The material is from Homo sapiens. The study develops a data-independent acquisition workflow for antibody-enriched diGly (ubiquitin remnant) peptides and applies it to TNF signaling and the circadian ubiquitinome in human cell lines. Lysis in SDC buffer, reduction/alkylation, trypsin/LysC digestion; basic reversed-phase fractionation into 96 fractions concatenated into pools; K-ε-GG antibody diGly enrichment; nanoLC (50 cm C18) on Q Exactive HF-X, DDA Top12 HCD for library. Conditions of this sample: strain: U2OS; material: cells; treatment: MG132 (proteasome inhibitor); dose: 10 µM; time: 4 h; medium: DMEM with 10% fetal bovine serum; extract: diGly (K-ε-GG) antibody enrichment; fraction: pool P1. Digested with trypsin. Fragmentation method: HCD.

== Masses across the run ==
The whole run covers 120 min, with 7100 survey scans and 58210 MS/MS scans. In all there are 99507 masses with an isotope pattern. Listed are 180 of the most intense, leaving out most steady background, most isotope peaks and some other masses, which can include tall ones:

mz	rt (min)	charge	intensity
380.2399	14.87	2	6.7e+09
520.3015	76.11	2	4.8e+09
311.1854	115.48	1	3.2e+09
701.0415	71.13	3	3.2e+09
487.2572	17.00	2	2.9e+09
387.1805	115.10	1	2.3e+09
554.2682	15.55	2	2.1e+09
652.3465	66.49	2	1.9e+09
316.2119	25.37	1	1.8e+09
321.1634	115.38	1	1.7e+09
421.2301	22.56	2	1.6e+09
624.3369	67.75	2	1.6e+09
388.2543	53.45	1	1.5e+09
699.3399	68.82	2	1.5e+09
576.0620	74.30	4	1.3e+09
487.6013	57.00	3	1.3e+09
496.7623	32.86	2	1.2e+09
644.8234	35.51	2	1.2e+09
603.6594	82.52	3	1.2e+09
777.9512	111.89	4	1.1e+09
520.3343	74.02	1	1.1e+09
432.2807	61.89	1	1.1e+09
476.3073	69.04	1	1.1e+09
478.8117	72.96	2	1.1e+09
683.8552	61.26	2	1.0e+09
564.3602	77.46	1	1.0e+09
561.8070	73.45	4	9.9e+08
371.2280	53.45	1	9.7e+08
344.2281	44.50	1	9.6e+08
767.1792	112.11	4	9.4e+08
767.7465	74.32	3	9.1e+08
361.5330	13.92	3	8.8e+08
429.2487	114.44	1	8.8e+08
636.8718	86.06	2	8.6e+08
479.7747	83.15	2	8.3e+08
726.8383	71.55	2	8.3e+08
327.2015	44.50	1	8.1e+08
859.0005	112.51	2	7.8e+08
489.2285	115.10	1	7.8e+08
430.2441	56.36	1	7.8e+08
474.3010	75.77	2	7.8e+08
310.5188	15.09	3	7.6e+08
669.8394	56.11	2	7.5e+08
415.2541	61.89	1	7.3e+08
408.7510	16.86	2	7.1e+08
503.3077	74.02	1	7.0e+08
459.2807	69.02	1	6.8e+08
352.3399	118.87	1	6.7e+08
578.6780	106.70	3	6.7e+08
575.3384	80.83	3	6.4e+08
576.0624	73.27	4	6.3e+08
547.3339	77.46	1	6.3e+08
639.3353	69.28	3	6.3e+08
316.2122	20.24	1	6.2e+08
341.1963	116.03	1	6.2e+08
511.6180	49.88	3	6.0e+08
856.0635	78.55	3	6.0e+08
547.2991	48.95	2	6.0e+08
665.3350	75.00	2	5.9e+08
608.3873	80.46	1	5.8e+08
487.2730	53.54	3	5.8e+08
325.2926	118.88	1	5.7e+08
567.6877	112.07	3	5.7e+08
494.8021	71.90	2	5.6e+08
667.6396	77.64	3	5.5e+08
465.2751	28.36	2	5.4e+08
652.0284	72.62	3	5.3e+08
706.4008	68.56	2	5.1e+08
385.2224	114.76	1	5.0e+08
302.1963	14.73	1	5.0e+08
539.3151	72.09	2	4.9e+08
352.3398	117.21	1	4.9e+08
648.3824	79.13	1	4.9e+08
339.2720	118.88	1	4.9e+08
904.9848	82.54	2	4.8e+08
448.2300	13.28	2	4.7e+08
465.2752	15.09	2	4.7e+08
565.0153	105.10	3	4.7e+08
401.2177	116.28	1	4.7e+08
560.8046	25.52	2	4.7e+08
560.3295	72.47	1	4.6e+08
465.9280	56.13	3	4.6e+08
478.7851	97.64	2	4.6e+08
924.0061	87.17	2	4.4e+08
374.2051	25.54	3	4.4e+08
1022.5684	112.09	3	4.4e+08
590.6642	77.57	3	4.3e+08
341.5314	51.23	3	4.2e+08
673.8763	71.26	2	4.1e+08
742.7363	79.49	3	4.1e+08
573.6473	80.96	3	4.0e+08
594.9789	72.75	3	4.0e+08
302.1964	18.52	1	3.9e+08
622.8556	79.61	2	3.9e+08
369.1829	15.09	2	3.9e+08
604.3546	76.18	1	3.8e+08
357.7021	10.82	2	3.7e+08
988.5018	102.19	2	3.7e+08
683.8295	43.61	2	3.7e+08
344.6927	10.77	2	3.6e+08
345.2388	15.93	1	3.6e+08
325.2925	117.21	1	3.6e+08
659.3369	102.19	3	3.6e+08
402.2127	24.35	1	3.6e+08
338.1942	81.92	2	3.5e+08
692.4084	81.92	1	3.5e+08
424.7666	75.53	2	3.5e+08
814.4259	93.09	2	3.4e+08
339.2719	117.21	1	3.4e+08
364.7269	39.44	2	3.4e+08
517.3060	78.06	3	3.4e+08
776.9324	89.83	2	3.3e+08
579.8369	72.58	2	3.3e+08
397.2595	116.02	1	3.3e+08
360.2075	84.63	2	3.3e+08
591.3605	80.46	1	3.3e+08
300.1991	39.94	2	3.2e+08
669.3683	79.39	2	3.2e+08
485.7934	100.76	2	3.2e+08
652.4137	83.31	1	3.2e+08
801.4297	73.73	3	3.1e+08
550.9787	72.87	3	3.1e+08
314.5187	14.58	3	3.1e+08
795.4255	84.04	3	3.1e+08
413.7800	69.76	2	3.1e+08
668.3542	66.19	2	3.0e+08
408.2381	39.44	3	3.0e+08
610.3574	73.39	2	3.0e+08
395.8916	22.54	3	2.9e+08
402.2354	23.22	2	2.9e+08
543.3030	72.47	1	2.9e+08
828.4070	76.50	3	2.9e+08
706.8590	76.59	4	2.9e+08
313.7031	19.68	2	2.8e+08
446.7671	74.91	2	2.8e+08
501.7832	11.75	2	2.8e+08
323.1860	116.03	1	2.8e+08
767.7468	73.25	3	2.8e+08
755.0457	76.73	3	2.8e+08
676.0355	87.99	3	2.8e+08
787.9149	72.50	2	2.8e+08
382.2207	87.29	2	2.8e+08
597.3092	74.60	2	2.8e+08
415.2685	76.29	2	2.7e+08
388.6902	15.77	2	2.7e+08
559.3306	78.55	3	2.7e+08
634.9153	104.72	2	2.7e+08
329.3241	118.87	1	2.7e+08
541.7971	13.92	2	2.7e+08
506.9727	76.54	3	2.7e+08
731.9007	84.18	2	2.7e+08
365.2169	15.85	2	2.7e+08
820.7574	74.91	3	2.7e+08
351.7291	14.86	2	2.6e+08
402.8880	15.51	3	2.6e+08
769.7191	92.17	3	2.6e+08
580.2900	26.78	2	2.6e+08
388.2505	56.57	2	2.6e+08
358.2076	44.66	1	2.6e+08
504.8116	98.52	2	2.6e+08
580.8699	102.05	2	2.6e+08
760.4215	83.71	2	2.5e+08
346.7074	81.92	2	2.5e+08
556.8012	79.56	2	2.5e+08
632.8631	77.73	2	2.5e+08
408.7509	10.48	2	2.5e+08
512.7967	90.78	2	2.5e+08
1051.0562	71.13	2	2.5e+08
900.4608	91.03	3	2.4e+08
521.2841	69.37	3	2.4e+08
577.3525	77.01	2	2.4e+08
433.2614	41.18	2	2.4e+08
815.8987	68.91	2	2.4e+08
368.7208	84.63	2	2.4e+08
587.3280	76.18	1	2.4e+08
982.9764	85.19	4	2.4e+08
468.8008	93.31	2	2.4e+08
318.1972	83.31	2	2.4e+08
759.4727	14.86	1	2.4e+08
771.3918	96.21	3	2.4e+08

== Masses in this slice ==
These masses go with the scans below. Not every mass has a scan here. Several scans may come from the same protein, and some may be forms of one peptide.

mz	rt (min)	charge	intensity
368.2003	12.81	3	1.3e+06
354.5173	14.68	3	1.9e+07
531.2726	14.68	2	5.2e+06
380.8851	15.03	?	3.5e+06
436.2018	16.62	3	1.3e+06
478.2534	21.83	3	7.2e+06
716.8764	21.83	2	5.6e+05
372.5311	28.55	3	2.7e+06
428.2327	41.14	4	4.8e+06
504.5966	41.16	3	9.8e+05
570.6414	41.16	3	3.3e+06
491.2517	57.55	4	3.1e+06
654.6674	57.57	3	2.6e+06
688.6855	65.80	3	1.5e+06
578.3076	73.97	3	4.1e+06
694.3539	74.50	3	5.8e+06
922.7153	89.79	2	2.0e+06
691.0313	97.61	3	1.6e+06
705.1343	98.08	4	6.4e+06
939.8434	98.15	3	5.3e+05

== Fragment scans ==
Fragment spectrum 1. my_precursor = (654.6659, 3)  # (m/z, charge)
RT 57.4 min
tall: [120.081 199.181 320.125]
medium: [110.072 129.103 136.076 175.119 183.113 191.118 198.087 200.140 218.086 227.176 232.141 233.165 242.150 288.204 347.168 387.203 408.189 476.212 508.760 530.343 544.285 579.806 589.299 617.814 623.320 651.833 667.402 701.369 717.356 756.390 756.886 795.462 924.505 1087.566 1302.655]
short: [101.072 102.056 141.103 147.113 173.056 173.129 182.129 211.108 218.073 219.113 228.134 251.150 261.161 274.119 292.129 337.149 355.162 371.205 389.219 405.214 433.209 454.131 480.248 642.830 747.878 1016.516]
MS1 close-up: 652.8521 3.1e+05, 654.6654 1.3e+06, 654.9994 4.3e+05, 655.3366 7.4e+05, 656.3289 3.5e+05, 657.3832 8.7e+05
Annotated peaks: y1 +R = 175.119; y2 +I = 288.204; y3 +K(gg) = 530.343; y4 +H = 667.402; y5 +Q = 795.462; y6 +E = 924.505; y7 +Y = 1087.566; y7++ = 544.285; y8++ +A = 579.806; y9++ +S = 623.320; y10 +G = 1302.655; y10++ = 651.833; y11++ +V = 701.369; b2 +GD = 173.056; b3 +F = 320.125; b4 +I = 433.209; b7 +QVG = 717.356; y10-H2O++ = 642.830; y12-H2O++ = 756.390; y12-NH3++ = 756.886; a3 = 292.129; a4 = 405.214; internal-QV-CO = 200.140; internal-QV = 228.134; internal-FI-CO = 233.165; internal-IQ = 242.150; internal-FI = 261.161; internal-FIQ = 389.219; imm Q = 101.072; imm E = 102.056; imm H = 110.072; imm F = 120.081; imm Y = 136.076
Match: GDFIQVGSAYEQHK(gg)IR
Match probability: 99%
Source protein: Inositol 1,4,5-trisphosphate receptor-interacting protein-like 2 (ITPRIPL2, Q3MIP1)

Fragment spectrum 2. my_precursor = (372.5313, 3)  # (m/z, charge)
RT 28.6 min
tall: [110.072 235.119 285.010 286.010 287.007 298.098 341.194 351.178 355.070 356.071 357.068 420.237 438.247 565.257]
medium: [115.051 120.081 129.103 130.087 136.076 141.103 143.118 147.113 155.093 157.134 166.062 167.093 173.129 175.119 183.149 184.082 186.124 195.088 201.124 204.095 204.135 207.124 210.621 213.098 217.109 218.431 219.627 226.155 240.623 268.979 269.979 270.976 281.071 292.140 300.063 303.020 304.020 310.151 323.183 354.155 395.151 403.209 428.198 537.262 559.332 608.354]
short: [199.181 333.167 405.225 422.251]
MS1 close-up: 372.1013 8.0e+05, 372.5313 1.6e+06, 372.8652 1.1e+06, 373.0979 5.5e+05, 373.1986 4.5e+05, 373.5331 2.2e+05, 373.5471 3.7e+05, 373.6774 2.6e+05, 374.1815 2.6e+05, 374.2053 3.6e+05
Annotated peaks: y1 +K = 147.113; y2 +G = 204.135; y3 +H = 341.194; y4 +P = 438.247; y4++ = 219.627; y6 +GI = 608.354; b2 +HC(cam) = 298.098; b3 +P = 395.151; b5 +LG = 565.257; y1-H2O = 129.103; y1-NH3 = 130.087; y2-H2O = 186.124; y3-H2O = 323.183; y4-H2O = 420.237; a5 = 537.262; internal-PHG = 292.140; internal-GIPH = 405.225; internal-C(cam)PLG = 428.198; imm H = 110.072
Match: HC(cam)PLGIPHGK
Match probability: 99%
Source protein: HEAT repeat-containing protein 5A (HEATR5A, Q86XA9)

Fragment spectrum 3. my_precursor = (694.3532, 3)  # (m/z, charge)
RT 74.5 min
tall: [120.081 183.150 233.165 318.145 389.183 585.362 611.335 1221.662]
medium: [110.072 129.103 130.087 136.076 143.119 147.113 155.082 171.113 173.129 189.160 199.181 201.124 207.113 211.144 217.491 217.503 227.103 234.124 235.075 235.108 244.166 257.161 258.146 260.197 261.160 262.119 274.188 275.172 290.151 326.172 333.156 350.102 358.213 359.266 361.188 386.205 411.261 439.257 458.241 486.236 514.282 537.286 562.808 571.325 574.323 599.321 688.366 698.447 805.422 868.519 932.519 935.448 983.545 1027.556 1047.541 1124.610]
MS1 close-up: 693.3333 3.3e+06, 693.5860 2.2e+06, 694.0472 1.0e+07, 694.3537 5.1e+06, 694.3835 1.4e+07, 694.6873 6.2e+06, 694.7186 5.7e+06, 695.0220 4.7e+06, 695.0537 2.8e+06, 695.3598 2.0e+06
Annotated peaks: y1 +K = 147.113; y2 +I = 260.197; y3 +V = 359.266; y5 +PE = 585.362; y6 +I = 698.447; y8 +SM(ox) = 932.519; y9 +D = 1047.541; b2 +FS = 235.108; b7 = 935.448; y1-H2O = 129.103; y1-NH3 = 130.087; y8-CH4SO = 868.519; y9-CH4SO = 983.545; a2 = 207.113; internal-PEV = 326.172; internal-DSM(ox) = 350.102; internal-IPEV = 439.257; imm F = 120.081
Match: FSK(gg)ELDTVDSM(ox)IPEVIK
Match probability: 99%
Source protein: Multidrug resistance-associated protein 1 (ABCC1, P33527)

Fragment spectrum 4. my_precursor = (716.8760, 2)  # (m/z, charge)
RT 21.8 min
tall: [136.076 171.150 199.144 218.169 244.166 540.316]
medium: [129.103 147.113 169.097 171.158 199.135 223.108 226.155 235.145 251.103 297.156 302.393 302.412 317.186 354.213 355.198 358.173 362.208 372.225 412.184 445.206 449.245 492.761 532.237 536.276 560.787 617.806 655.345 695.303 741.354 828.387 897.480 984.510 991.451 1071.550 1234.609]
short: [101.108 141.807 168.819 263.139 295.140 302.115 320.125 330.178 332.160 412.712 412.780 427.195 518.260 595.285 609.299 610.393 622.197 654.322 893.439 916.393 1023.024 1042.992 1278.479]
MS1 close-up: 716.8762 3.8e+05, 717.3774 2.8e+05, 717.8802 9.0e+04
Annotated peaks: y1 +K = 147.113; y2 +P = 244.166; y3 +Q = 372.225; y5 +PA = 540.316; y6 +D = 655.345; y7 +K(gg) = 897.480; y8 +S = 984.510; y8++ = 492.761; y9 +S = 1071.550; y10 +Y = 1234.609; y10++ = 617.806; b2 +VV = 199.144; b3 +Y = 362.208; b4 +S = 449.245; b5 +S = 536.276; b7 +K(gg)D = 893.439; y1-H2O = 129.103; y2-H2O = 226.155; y3-H2O = 354.213; y3-NH3 = 355.198; y10-NH3++ = 609.299; b5-H2O = 518.260; a2 = 171.150; internal-PA = 169.097; internal-YS-CO = 223.108; internal-VY-CO = 235.145; internal-YS = 251.103; internal-VY = 263.139; internal-PAQ = 297.156; internal-SK(gg) = 330.178; internal-K(gg)D = 358.173; internal-DPAQ = 412.184; internal-SK(gg)D-H2O = 427.195; internal-SK(gg)D = 445.206; internal-SSK(gg)D = 532.237; imm K = 101.108; imm Y = 136.076
Match: VVYSSK(gg)DPAQPK
Match probability: 99%
Source protein: Multidrug resistance-associated protein 1 (ABCC1, P33527)

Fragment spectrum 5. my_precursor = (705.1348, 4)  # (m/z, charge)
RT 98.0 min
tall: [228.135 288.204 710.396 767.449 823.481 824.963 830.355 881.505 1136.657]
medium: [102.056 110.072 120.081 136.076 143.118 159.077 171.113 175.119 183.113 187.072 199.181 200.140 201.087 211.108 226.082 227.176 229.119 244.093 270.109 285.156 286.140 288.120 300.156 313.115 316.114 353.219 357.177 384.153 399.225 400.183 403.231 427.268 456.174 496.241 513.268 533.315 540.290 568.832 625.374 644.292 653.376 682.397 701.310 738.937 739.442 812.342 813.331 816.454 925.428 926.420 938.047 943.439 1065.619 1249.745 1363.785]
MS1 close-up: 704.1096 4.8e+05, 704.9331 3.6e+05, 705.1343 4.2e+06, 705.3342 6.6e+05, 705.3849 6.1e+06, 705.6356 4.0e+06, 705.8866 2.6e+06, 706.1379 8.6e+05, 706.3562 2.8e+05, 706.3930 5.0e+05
Annotated peaks: y1 +R = 175.119; y2 +L = 288.204; y3 +D = 403.231; y4 +H = 540.290; y5 +L = 653.376; y6 +G = 710.396; y7 +I = 823.481; y8 +K(gg) = 1065.619; y8++ = 533.315; y9 +A = 1136.657; y9++ = 568.832; y10 +I = 1249.745; y10++ = 625.374; y11 +N = 1363.785; y11++ = 682.397; y12++ +I = 738.937; y13++ +G = 767.449; y14++ +D = 824.963; y15++ +I = 881.505; y16++ +I = 938.047; b2 +IN = 228.135; b3 +E = 357.177; b6 +SAE = 644.292; b7 +G = 701.310; b8 +E = 830.355; b9 +I = 943.439; y14-NH3++ = 816.454; b2-NH3 = 211.108; b8-H2O = 812.342; b8-NH3 = 813.331; b9-H2O = 925.428; b9-NH3 = 926.420; a2 = 200.140; internal-GI-CO = 143.118; internal-SA = 159.077; internal-GI = 171.113; internal-EG = 187.072; internal-II-CO = 199.181; internal-AE = 201.087; internal-NE-H2O = 226.082; internal-II = 227.176; internal-ID = 229.119; internal-NE = 244.093; internal-ESA-H2O = 270.109; internal-GIN = 285.156; internal-IDG = 286.140; internal-ESA = 288.120; internal-GEI = 300.156; internal-EGE = 316.114; internal-IIDG = 399.225; internal-DGIN = 400.183; internal-IAK(gg) = 427.268; imm E = 102.056; imm H = 110.072; y12++ isotope = 739.442
Match: INESAEGEIIIDGINIAK(gg)IGLHDLR
Match probability: 99%
Source protein: Multidrug resistance-associated protein 1 (ABCC1, P33527)

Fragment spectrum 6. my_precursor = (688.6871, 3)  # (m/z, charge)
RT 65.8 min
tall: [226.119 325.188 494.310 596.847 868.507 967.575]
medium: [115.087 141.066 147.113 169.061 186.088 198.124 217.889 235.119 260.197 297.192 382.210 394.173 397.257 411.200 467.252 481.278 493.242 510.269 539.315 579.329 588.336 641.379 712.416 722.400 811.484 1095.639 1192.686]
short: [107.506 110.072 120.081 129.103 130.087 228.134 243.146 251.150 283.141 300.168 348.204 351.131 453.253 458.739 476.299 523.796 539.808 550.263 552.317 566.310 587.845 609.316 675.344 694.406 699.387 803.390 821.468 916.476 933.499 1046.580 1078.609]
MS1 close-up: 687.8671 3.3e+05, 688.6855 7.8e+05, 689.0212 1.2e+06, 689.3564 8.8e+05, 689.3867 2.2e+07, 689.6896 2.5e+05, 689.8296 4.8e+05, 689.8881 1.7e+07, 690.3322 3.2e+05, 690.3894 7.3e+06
Annotated peaks: no ion series assigned
Match: no reliable match
Seems to contain ions of: ANPQVGVAFPHIK (2+, m/z 689.39): y1 = 147.113; b2 = 186.088; y2 = 260.197; b3 = 283.141; y3 = 397.257; b4 = 411.200; y4 = 494.310; b5 = 510.269; y5 = 641.379; y6 = 712.416; y7 = 811.484; y8 = 868.507; y9 = 967.575; y11 = 1192.686

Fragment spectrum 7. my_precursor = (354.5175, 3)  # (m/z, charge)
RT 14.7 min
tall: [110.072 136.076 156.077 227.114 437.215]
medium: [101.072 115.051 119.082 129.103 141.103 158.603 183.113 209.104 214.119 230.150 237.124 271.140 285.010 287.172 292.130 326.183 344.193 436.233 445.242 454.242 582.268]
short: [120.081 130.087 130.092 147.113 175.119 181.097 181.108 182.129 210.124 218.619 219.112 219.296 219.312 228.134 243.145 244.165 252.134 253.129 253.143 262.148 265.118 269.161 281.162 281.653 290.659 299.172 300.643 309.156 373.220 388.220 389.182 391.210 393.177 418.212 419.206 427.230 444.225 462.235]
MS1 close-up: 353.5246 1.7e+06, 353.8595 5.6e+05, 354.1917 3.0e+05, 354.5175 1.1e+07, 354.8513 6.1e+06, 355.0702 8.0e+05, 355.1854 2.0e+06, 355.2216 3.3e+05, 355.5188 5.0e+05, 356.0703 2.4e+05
Annotated peaks: y1 +H = 156.077; y2 +A = 227.114; y3 +V = 326.183; y4 +Q = 454.242; y5++ +Y = 309.156; b2 +TK(gg) = 344.193; b3 +T = 445.242; y2-H2O = 209.104; y4-H2O = 436.233; y4-NH3 = 437.215; y4-NH3++ = 219.112; y5-NH3++ = 300.643; b3-H2O = 427.230; b3-H2O++ = 214.119; internal-QV = 228.134; internal-TY-CO = 237.124; internal-TY = 265.118; internal-YQ = 292.130; internal-QVA = 299.172; internal-TYQ = 393.177; internal-YQVA = 462.235; imm Q = 101.072; imm H = 110.072; imm Y = 136.076
Match: TK(gg)TYQVAH
Match probability: 99%
Source protein: Multidrug resistance-associated protein 1 (ABCC1, P33527)

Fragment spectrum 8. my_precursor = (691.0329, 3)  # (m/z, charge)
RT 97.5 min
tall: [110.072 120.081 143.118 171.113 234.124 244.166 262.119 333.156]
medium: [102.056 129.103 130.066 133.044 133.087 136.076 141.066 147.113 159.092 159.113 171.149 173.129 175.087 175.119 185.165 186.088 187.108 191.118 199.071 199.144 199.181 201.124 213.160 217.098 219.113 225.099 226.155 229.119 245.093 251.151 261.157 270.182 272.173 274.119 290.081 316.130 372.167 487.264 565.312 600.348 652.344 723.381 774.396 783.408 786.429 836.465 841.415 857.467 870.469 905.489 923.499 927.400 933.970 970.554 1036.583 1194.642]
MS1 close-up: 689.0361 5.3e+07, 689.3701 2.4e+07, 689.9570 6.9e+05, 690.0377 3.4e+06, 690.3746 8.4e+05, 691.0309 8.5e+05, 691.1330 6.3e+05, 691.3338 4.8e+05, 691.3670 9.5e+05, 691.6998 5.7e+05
Annotated peaks: y1 +K = 147.113; y2 +P = 244.166; y3++ +H = 191.118; y5 +PS = 565.312; y6 +S = 652.344; y7 +A = 723.381; y8 +L = 836.465; y9 +S = 923.499; y10 +L = 1036.583; y17++ = 905.489; b2 +NF = 262.119; b3 +A = 333.156; y1-H2O = 129.103; y2-H2O = 226.155; b2-NH3 = 245.093; b3-NH3 = 316.130; a2 = 234.124; internal-LS-CO = 173.129; internal-LS = 201.124; internal-FA = 219.113; internal-SH = 225.099; internal-HI = 251.151; internal-FSH = 372.167; imm H = 110.072; imm F = 120.081
Match: NFAAFFSHILSLASPSHPK
Match probability: 99%
Source protein: HEAT repeat-containing protein 5A (HEATR5A, Q86XA9)

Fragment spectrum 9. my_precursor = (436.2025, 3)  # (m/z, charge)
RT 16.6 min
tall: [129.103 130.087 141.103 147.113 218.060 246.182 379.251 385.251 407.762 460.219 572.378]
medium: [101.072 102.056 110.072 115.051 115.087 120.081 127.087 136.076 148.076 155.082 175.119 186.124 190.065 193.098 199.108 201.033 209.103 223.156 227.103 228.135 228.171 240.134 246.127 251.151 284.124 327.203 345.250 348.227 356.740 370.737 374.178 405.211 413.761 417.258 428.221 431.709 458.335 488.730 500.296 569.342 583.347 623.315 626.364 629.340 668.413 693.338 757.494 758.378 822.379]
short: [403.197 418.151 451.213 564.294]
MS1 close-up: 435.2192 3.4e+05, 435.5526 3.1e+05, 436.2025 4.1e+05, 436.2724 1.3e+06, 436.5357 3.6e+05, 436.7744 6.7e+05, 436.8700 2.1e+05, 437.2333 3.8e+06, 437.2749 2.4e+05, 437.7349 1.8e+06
Annotated peaks: y1 +R = 175.119; y2 +K(gg) = 417.258; y3 +M(ox) = 564.294; y4 +E = 693.338; y5 +E = 822.379; y6++ +P = 460.219; y7++ +G = 488.730; b2 +GC(cam) = 218.060; y3-CH4SO = 500.296; y4-CH4SO = 629.340; y5-CH4SO = 758.378; y6-CH4SO++ = 428.221; y6-H2O++ = 451.213; a2 = 190.065; imm E = 102.056
Match: GC(cam)LGPEEM(ox)K(gg)R
Match probability: 90%
Source protein: HEAT repeat-containing protein 5A (HEATR5A, Q86XA9)

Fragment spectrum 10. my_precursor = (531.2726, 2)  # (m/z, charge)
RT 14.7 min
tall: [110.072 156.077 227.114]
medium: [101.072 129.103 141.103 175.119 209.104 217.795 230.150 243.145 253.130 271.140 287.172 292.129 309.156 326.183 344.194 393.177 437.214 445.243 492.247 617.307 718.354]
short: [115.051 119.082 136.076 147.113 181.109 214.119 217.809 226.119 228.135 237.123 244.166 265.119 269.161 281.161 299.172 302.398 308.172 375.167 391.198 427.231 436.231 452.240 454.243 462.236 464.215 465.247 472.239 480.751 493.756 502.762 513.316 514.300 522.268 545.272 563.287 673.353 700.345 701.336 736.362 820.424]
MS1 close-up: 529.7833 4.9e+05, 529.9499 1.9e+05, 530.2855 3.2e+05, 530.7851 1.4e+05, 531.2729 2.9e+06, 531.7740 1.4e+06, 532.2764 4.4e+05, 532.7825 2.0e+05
Same neutral mass as scan 7, in a different charge state and at about the same time. The peaks in common include scan 7's b2, b3, y1, y2, y3, y4 and y5++.
Annotated peaks: y1 +H = 156.077; y2 +A = 227.114; y3 +V = 326.183; y4 +Q = 454.243; y5 +Y = 617.307; y5++ = 309.156; y6 +T = 718.354; y7++ +K(gg) = 480.751; b2 +TK(gg) = 344.194; b3 +T = 445.243; b5 +YQ = 736.362; y2-H2O = 209.104; y3-H2O = 308.172; y4-H2O = 436.231; y4-NH3 = 437.214; y6-H2O = 700.345; y7-NH3++ = 472.239; b3-H2O = 427.231; parent-H2O++ = 522.268; internal-QV = 228.135; internal-TY-CO = 237.123; internal-TY = 265.119; internal-YQ = 292.129; internal-QVA = 299.172; internal-TYQ-H2O = 375.167; internal-YQV = 391.198; internal-TYQ = 393.177; internal-YQVA = 462.236; internal-TYQV = 492.247; imm Q = 101.072; imm H = 110.072; imm Y = 136.076
Match: TK(gg)TYQVAH
Match probability: 99%
Source protein: Multidrug resistance-associated protein 1 (ABCC1, P33527)

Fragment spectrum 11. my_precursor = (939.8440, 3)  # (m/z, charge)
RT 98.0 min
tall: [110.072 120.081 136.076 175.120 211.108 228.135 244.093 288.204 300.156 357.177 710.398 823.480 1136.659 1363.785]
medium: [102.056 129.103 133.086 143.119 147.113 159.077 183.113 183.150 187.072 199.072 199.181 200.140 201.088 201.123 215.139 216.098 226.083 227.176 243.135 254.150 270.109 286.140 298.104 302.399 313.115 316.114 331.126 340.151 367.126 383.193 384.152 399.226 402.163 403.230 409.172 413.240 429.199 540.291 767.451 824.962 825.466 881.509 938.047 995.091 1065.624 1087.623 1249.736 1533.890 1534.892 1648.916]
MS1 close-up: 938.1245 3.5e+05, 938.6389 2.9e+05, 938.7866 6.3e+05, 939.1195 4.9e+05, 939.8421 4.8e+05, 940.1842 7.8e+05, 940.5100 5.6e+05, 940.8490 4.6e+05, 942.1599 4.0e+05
Same neutral mass as scan 5, at another charge and at about the same time. Shared peaks include that scan's y8, y9, y10, y11, y13++, y14++, y15++ and y16++.
Annotated peaks: y1 +R = 175.120; y2 +L = 288.204; y3 +D = 403.230; y4 +H = 540.291; y6 +GL = 710.398; y7 +I = 823.480; y8 +K(gg) = 1065.624; y9 +A = 1136.659; y10 +I = 1249.736; y11 +N = 1363.785; y13 +GI = 1533.890; y13++ = 767.451; y14 +D = 1648.916; y14++ = 824.962; y15++ +I = 881.509; y16++ +I = 938.047; y19++ +GEI = 1087.623; b2 +IN = 228.135; b3 +E = 357.177; b2-NH3 = 211.108; b3-NH3 = 340.151; a2 = 200.140; internal-SA = 159.077; internal-EG = 187.072; internal-II-CO = 199.181; internal-AE = 201.088; internal-EI-CO = 215.139; internal-NE-CO = 216.098; internal-NE-H2O = 226.083; internal-II = 227.176; internal-EI = 243.135; internal-NE = 244.093; internal-IDG = 286.140; internal-EGE-H2O = 298.104; internal-GEI = 300.156; internal-NES-H2O = 313.115; internal-EGE = 316.114; internal-NES = 331.126; internal-IIDG = 399.226; internal-NESA = 402.163; internal-GEII = 413.240; internal-EGEI = 429.199; imm E = 102.056; imm H = 110.072; y14++ isotope = 825.466; y13 isotope = 1534.892
Match: INESAEGEIIIDGINIAK(gg)IGLHDLR
Match probability: 99%
Source protein: Multidrug resistance-associated protein 1 (ABCC1, P33527)

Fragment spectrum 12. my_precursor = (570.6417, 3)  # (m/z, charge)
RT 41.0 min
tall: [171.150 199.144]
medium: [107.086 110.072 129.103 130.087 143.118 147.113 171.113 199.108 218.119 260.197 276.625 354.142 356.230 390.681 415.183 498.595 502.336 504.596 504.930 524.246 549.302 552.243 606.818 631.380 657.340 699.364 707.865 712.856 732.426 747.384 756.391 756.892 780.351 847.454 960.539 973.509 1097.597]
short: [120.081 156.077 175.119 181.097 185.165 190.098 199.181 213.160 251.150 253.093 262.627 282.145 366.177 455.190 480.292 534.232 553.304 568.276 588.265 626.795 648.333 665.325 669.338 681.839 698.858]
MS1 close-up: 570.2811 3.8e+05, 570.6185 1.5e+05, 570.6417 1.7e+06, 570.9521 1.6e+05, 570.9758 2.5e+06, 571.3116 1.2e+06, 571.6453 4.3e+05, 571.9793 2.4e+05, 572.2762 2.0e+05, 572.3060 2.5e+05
Annotated peaks: y1 +K = 147.113; y2 +L = 260.197; y3 +K(gg) = 502.336; y4 +E = 631.380; y5 +T = 732.426; y6 +D = 847.454; y7 +I = 960.539; y8 +H = 1097.597; y8++ = 549.302; y9++ +D = 606.818; y10++ +T = 657.340; y11++ +T = 707.865; y12++ +P = 756.391; y12+++ = 504.596; b2 +VV = 199.144; y1-H2O = 129.103; y1-NH3 = 130.087; y10-H2O++ = 648.333; y11-H2O++ = 698.858; y12-H2O++ = 747.384; a2 = 171.150; internal-PT-CO = 171.113; internal-PT-H2O = 181.097; internal-PT = 199.108; internal-HI = 251.150; internal-DH = 253.093; internal-TDH = 354.142; internal-K(gg)L = 356.230; internal-DHI = 366.177; internal-PTTD = 415.183; internal-TTDH = 455.190; internal-PTTDH = 552.243; internal-DTEK(gg) = 588.265; internal-PTTDHI = 665.325; imm H = 110.072; y12+++ isotope = 504.930; y11-H2O++ isotope = 699.364; y12++ isotope = 756.892
Match: VVPTTDHIDTEK(gg)LK
Match probability: 99%
Source protein: TIP41-like protein (TIPRL, O75663)

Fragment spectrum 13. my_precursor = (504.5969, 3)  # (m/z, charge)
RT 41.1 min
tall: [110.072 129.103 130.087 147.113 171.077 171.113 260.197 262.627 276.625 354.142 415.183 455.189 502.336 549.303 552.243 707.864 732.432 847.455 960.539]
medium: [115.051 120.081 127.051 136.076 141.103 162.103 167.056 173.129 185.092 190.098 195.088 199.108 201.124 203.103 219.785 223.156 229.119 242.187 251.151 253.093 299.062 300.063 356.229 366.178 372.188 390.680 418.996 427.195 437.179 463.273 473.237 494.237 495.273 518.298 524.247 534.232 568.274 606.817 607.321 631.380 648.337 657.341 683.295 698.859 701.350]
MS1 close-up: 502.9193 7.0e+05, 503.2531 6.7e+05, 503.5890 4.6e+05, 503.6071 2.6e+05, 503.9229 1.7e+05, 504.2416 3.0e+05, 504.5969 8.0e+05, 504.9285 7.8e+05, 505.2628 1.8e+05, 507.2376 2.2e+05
Relative to scan 12, this peptide measures about 198.13 Da lighter. The two peak together, so the shorter may have broken off the longer in the ion source. Recurring here: scan 12's y4, y5, y6, y7, y8++, y9++, y10++ and y11++.
Annotated peaks: y1 +K = 147.113; y2 +L = 260.197; y3 +K(gg) = 502.336; y4 +E = 631.380; y5 +T = 732.432; y6 +D = 847.455; y7 +I = 960.539; y8++ +H = 549.303; y9++ +D = 606.817; y10++ +T = 657.341; y11++ +T = 707.864; b2 +PT = 199.108; b4 +TD = 415.183; b5 +H = 552.243; b5++ = 276.625; b7++ +ID = 390.680; y1-H2O = 129.103; y1-NH3 = 130.087; y2-H2O = 242.187; y10-H2O++ = 648.337; y11-H2O++ = 698.859; b5-H2O = 534.232; a2 = 171.113; a5 = 524.247; internal-TT-H2O = 185.092; internal-ID-CO = 201.124; internal-TT = 203.103; internal-HI-CO = 223.156; internal-ID = 229.119; internal-HI = 251.151; internal-DH = 253.093; internal-TDH = 354.142; internal-K(gg)L = 356.229; internal-DHI = 366.178; internal-EK(gg) = 372.188; internal-TTDH = 455.189; internal-TEK(gg) = 473.237; imm H = 110.072; y9++ isotope = 607.321
Match: PTTDHIDTEK(gg)LK
Match probability: 99%
Source protein: TIP41-like protein (TIPRL, O75663)

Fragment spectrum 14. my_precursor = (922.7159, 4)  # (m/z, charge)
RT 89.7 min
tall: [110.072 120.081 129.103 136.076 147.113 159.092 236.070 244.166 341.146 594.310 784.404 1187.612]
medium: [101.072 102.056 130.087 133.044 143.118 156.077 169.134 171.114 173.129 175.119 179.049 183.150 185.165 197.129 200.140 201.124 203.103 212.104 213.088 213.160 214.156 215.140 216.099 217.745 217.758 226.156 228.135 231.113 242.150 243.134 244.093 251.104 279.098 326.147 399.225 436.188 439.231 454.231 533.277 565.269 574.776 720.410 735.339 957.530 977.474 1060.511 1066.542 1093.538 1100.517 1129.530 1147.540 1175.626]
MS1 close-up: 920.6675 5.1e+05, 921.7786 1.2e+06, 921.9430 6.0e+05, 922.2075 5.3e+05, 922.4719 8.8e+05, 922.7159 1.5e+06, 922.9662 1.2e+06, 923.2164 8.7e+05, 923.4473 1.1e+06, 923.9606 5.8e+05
Annotated peaks: y1 +K = 147.113; y3 +C(cam)E = 436.188; y6 +EAV = 735.339; y7 +K(gg) = 977.474; y9 +PI = 1187.612; y9++ = 594.310; y17++ = 1066.542; b2 +IS = 201.124; b7 = 784.404; b10++ +PPS = 533.277; y1-H2O = 129.103; y1-NH3 = 130.087; b7-CH4SO = 720.410; a2 = 173.129; internal-EPN = 341.146; internal-PNEI = 454.231; imm Q = 101.072; imm E = 102.056; imm H = 110.072; imm F = 120.081; imm C(cam) = 133.044; imm Y = 136.076
Match: ISSLM(ox)HVPPSLFTEPNEISQYLPIK(gg)EAVC(cam)EK selected as M+1
Match probability: 75%
Other possibilities: ISSLM(ox)HVPPSLFTEPN(deam)EISQYLPIK(gg)EAVC(cam)EK, probability 10%; something else, probability 15%
A deamidated peptide is hard to tell from a heavier isotope of the unmodified one.
Source protein: TIP41-like protein (TIPRL, O75663)

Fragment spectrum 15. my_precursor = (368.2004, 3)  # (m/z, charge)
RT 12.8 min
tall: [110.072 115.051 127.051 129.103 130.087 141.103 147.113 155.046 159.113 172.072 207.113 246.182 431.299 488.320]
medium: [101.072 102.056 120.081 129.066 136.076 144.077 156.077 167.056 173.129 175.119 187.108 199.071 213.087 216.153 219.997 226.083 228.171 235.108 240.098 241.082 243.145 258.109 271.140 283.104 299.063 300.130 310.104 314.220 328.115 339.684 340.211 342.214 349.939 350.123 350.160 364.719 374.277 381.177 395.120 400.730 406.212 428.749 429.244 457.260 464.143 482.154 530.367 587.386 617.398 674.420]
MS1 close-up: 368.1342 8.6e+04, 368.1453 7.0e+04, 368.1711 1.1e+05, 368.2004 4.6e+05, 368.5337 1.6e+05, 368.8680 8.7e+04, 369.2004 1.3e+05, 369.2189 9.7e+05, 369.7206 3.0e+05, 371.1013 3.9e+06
Annotated peaks: y1 +K = 147.113; y2 +V = 246.182; y3 +K(gg) = 488.320; y4 +V = 587.386; y5 +S = 674.420; b2 +GN = 172.072; b3 +Q = 300.130; y1-H2O = 129.103; y1-NH3 = 130.087; y2-H2O = 228.171; y7-H2O++ = 457.260; b2-NH3 = 155.046; b3-NH3 = 283.104; a2 = 144.077; internal-SVK(gg) = 429.244; imm Q = 101.072; imm E = 102.056
Match: GNQESVK(gg)VK
Match probability: 99%
Source protein: HEAT repeat-containing protein 5A (HEATR5A, Q86XA9)

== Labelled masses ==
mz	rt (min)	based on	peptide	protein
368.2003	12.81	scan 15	GNQESVK(gg)VK	HEATR5A
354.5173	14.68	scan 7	TK(gg)TYQVAH	ABCC1
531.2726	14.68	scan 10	TK(gg)TYQVAH	ABCC1
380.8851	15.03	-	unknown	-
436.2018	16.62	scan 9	GC(cam)LGPEEM(ox)K(gg)R	HEATR5A
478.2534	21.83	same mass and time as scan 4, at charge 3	VVYSSK(gg)DPAQPK	ABCC1
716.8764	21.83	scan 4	VVYSSK(gg)DPAQPK	ABCC1
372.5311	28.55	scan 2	HC(cam)PLGIPHGK	HEATR5A
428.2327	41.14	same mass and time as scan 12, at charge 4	VVPTTDHIDTEK(gg)LK	TIPRL
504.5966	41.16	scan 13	PTTDHIDTEK(gg)LK	TIPRL
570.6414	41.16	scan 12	VVPTTDHIDTEK(gg)LK	TIPRL
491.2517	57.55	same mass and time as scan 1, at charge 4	GDFIQVGSAYEQHK(gg)IR	ITPRIPL2
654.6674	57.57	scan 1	GDFIQVGSAYEQHK(gg)IR	ITPRIPL2
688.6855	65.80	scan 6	unknown	-
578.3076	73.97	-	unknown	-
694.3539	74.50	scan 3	FSK(gg)ELDTVDSM(ox)IPEVIK	ABCC1
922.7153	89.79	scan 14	ISSLM(ox)HVPPSLFTEPNEISQYLPIK(gg)EAVC(cam)EK selected as M+1 (uncertain)	TIPRL
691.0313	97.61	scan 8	NFAAFFSHILSLASPSHPK	HEATR5A
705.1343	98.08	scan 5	INESAEGEIIIDGINIAK(gg)IGLHDLR	ABCC1
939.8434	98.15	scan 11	INESAEGEIIIDGINIAK(gg)IGLHDLR	ABCC1

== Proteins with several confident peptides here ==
- Scans 2, 8, 9 and 15: 4 peptides of HEAT repeat-containing protein 5A (HEATR5A, Q86XA9). These scans cover residues 322-340, 515-524, 840-849 and 2009-2017 of its 2040 residues.
- Scans 3, 4, 5, 7, 10 and 11: 4 peptides of Multidrug resistance-associated protein 1 (ABCC1, P33527). These scans cover residues 275-286, 487-494, 1076-1092 and 1343-1367 of its 1531 residues.
- Scans 12, 13 and 14: 3 peptides of TIP41-like protein (TIPRL, O75663). These scans cover residues 129-142 and 221-251 of its 272 residues.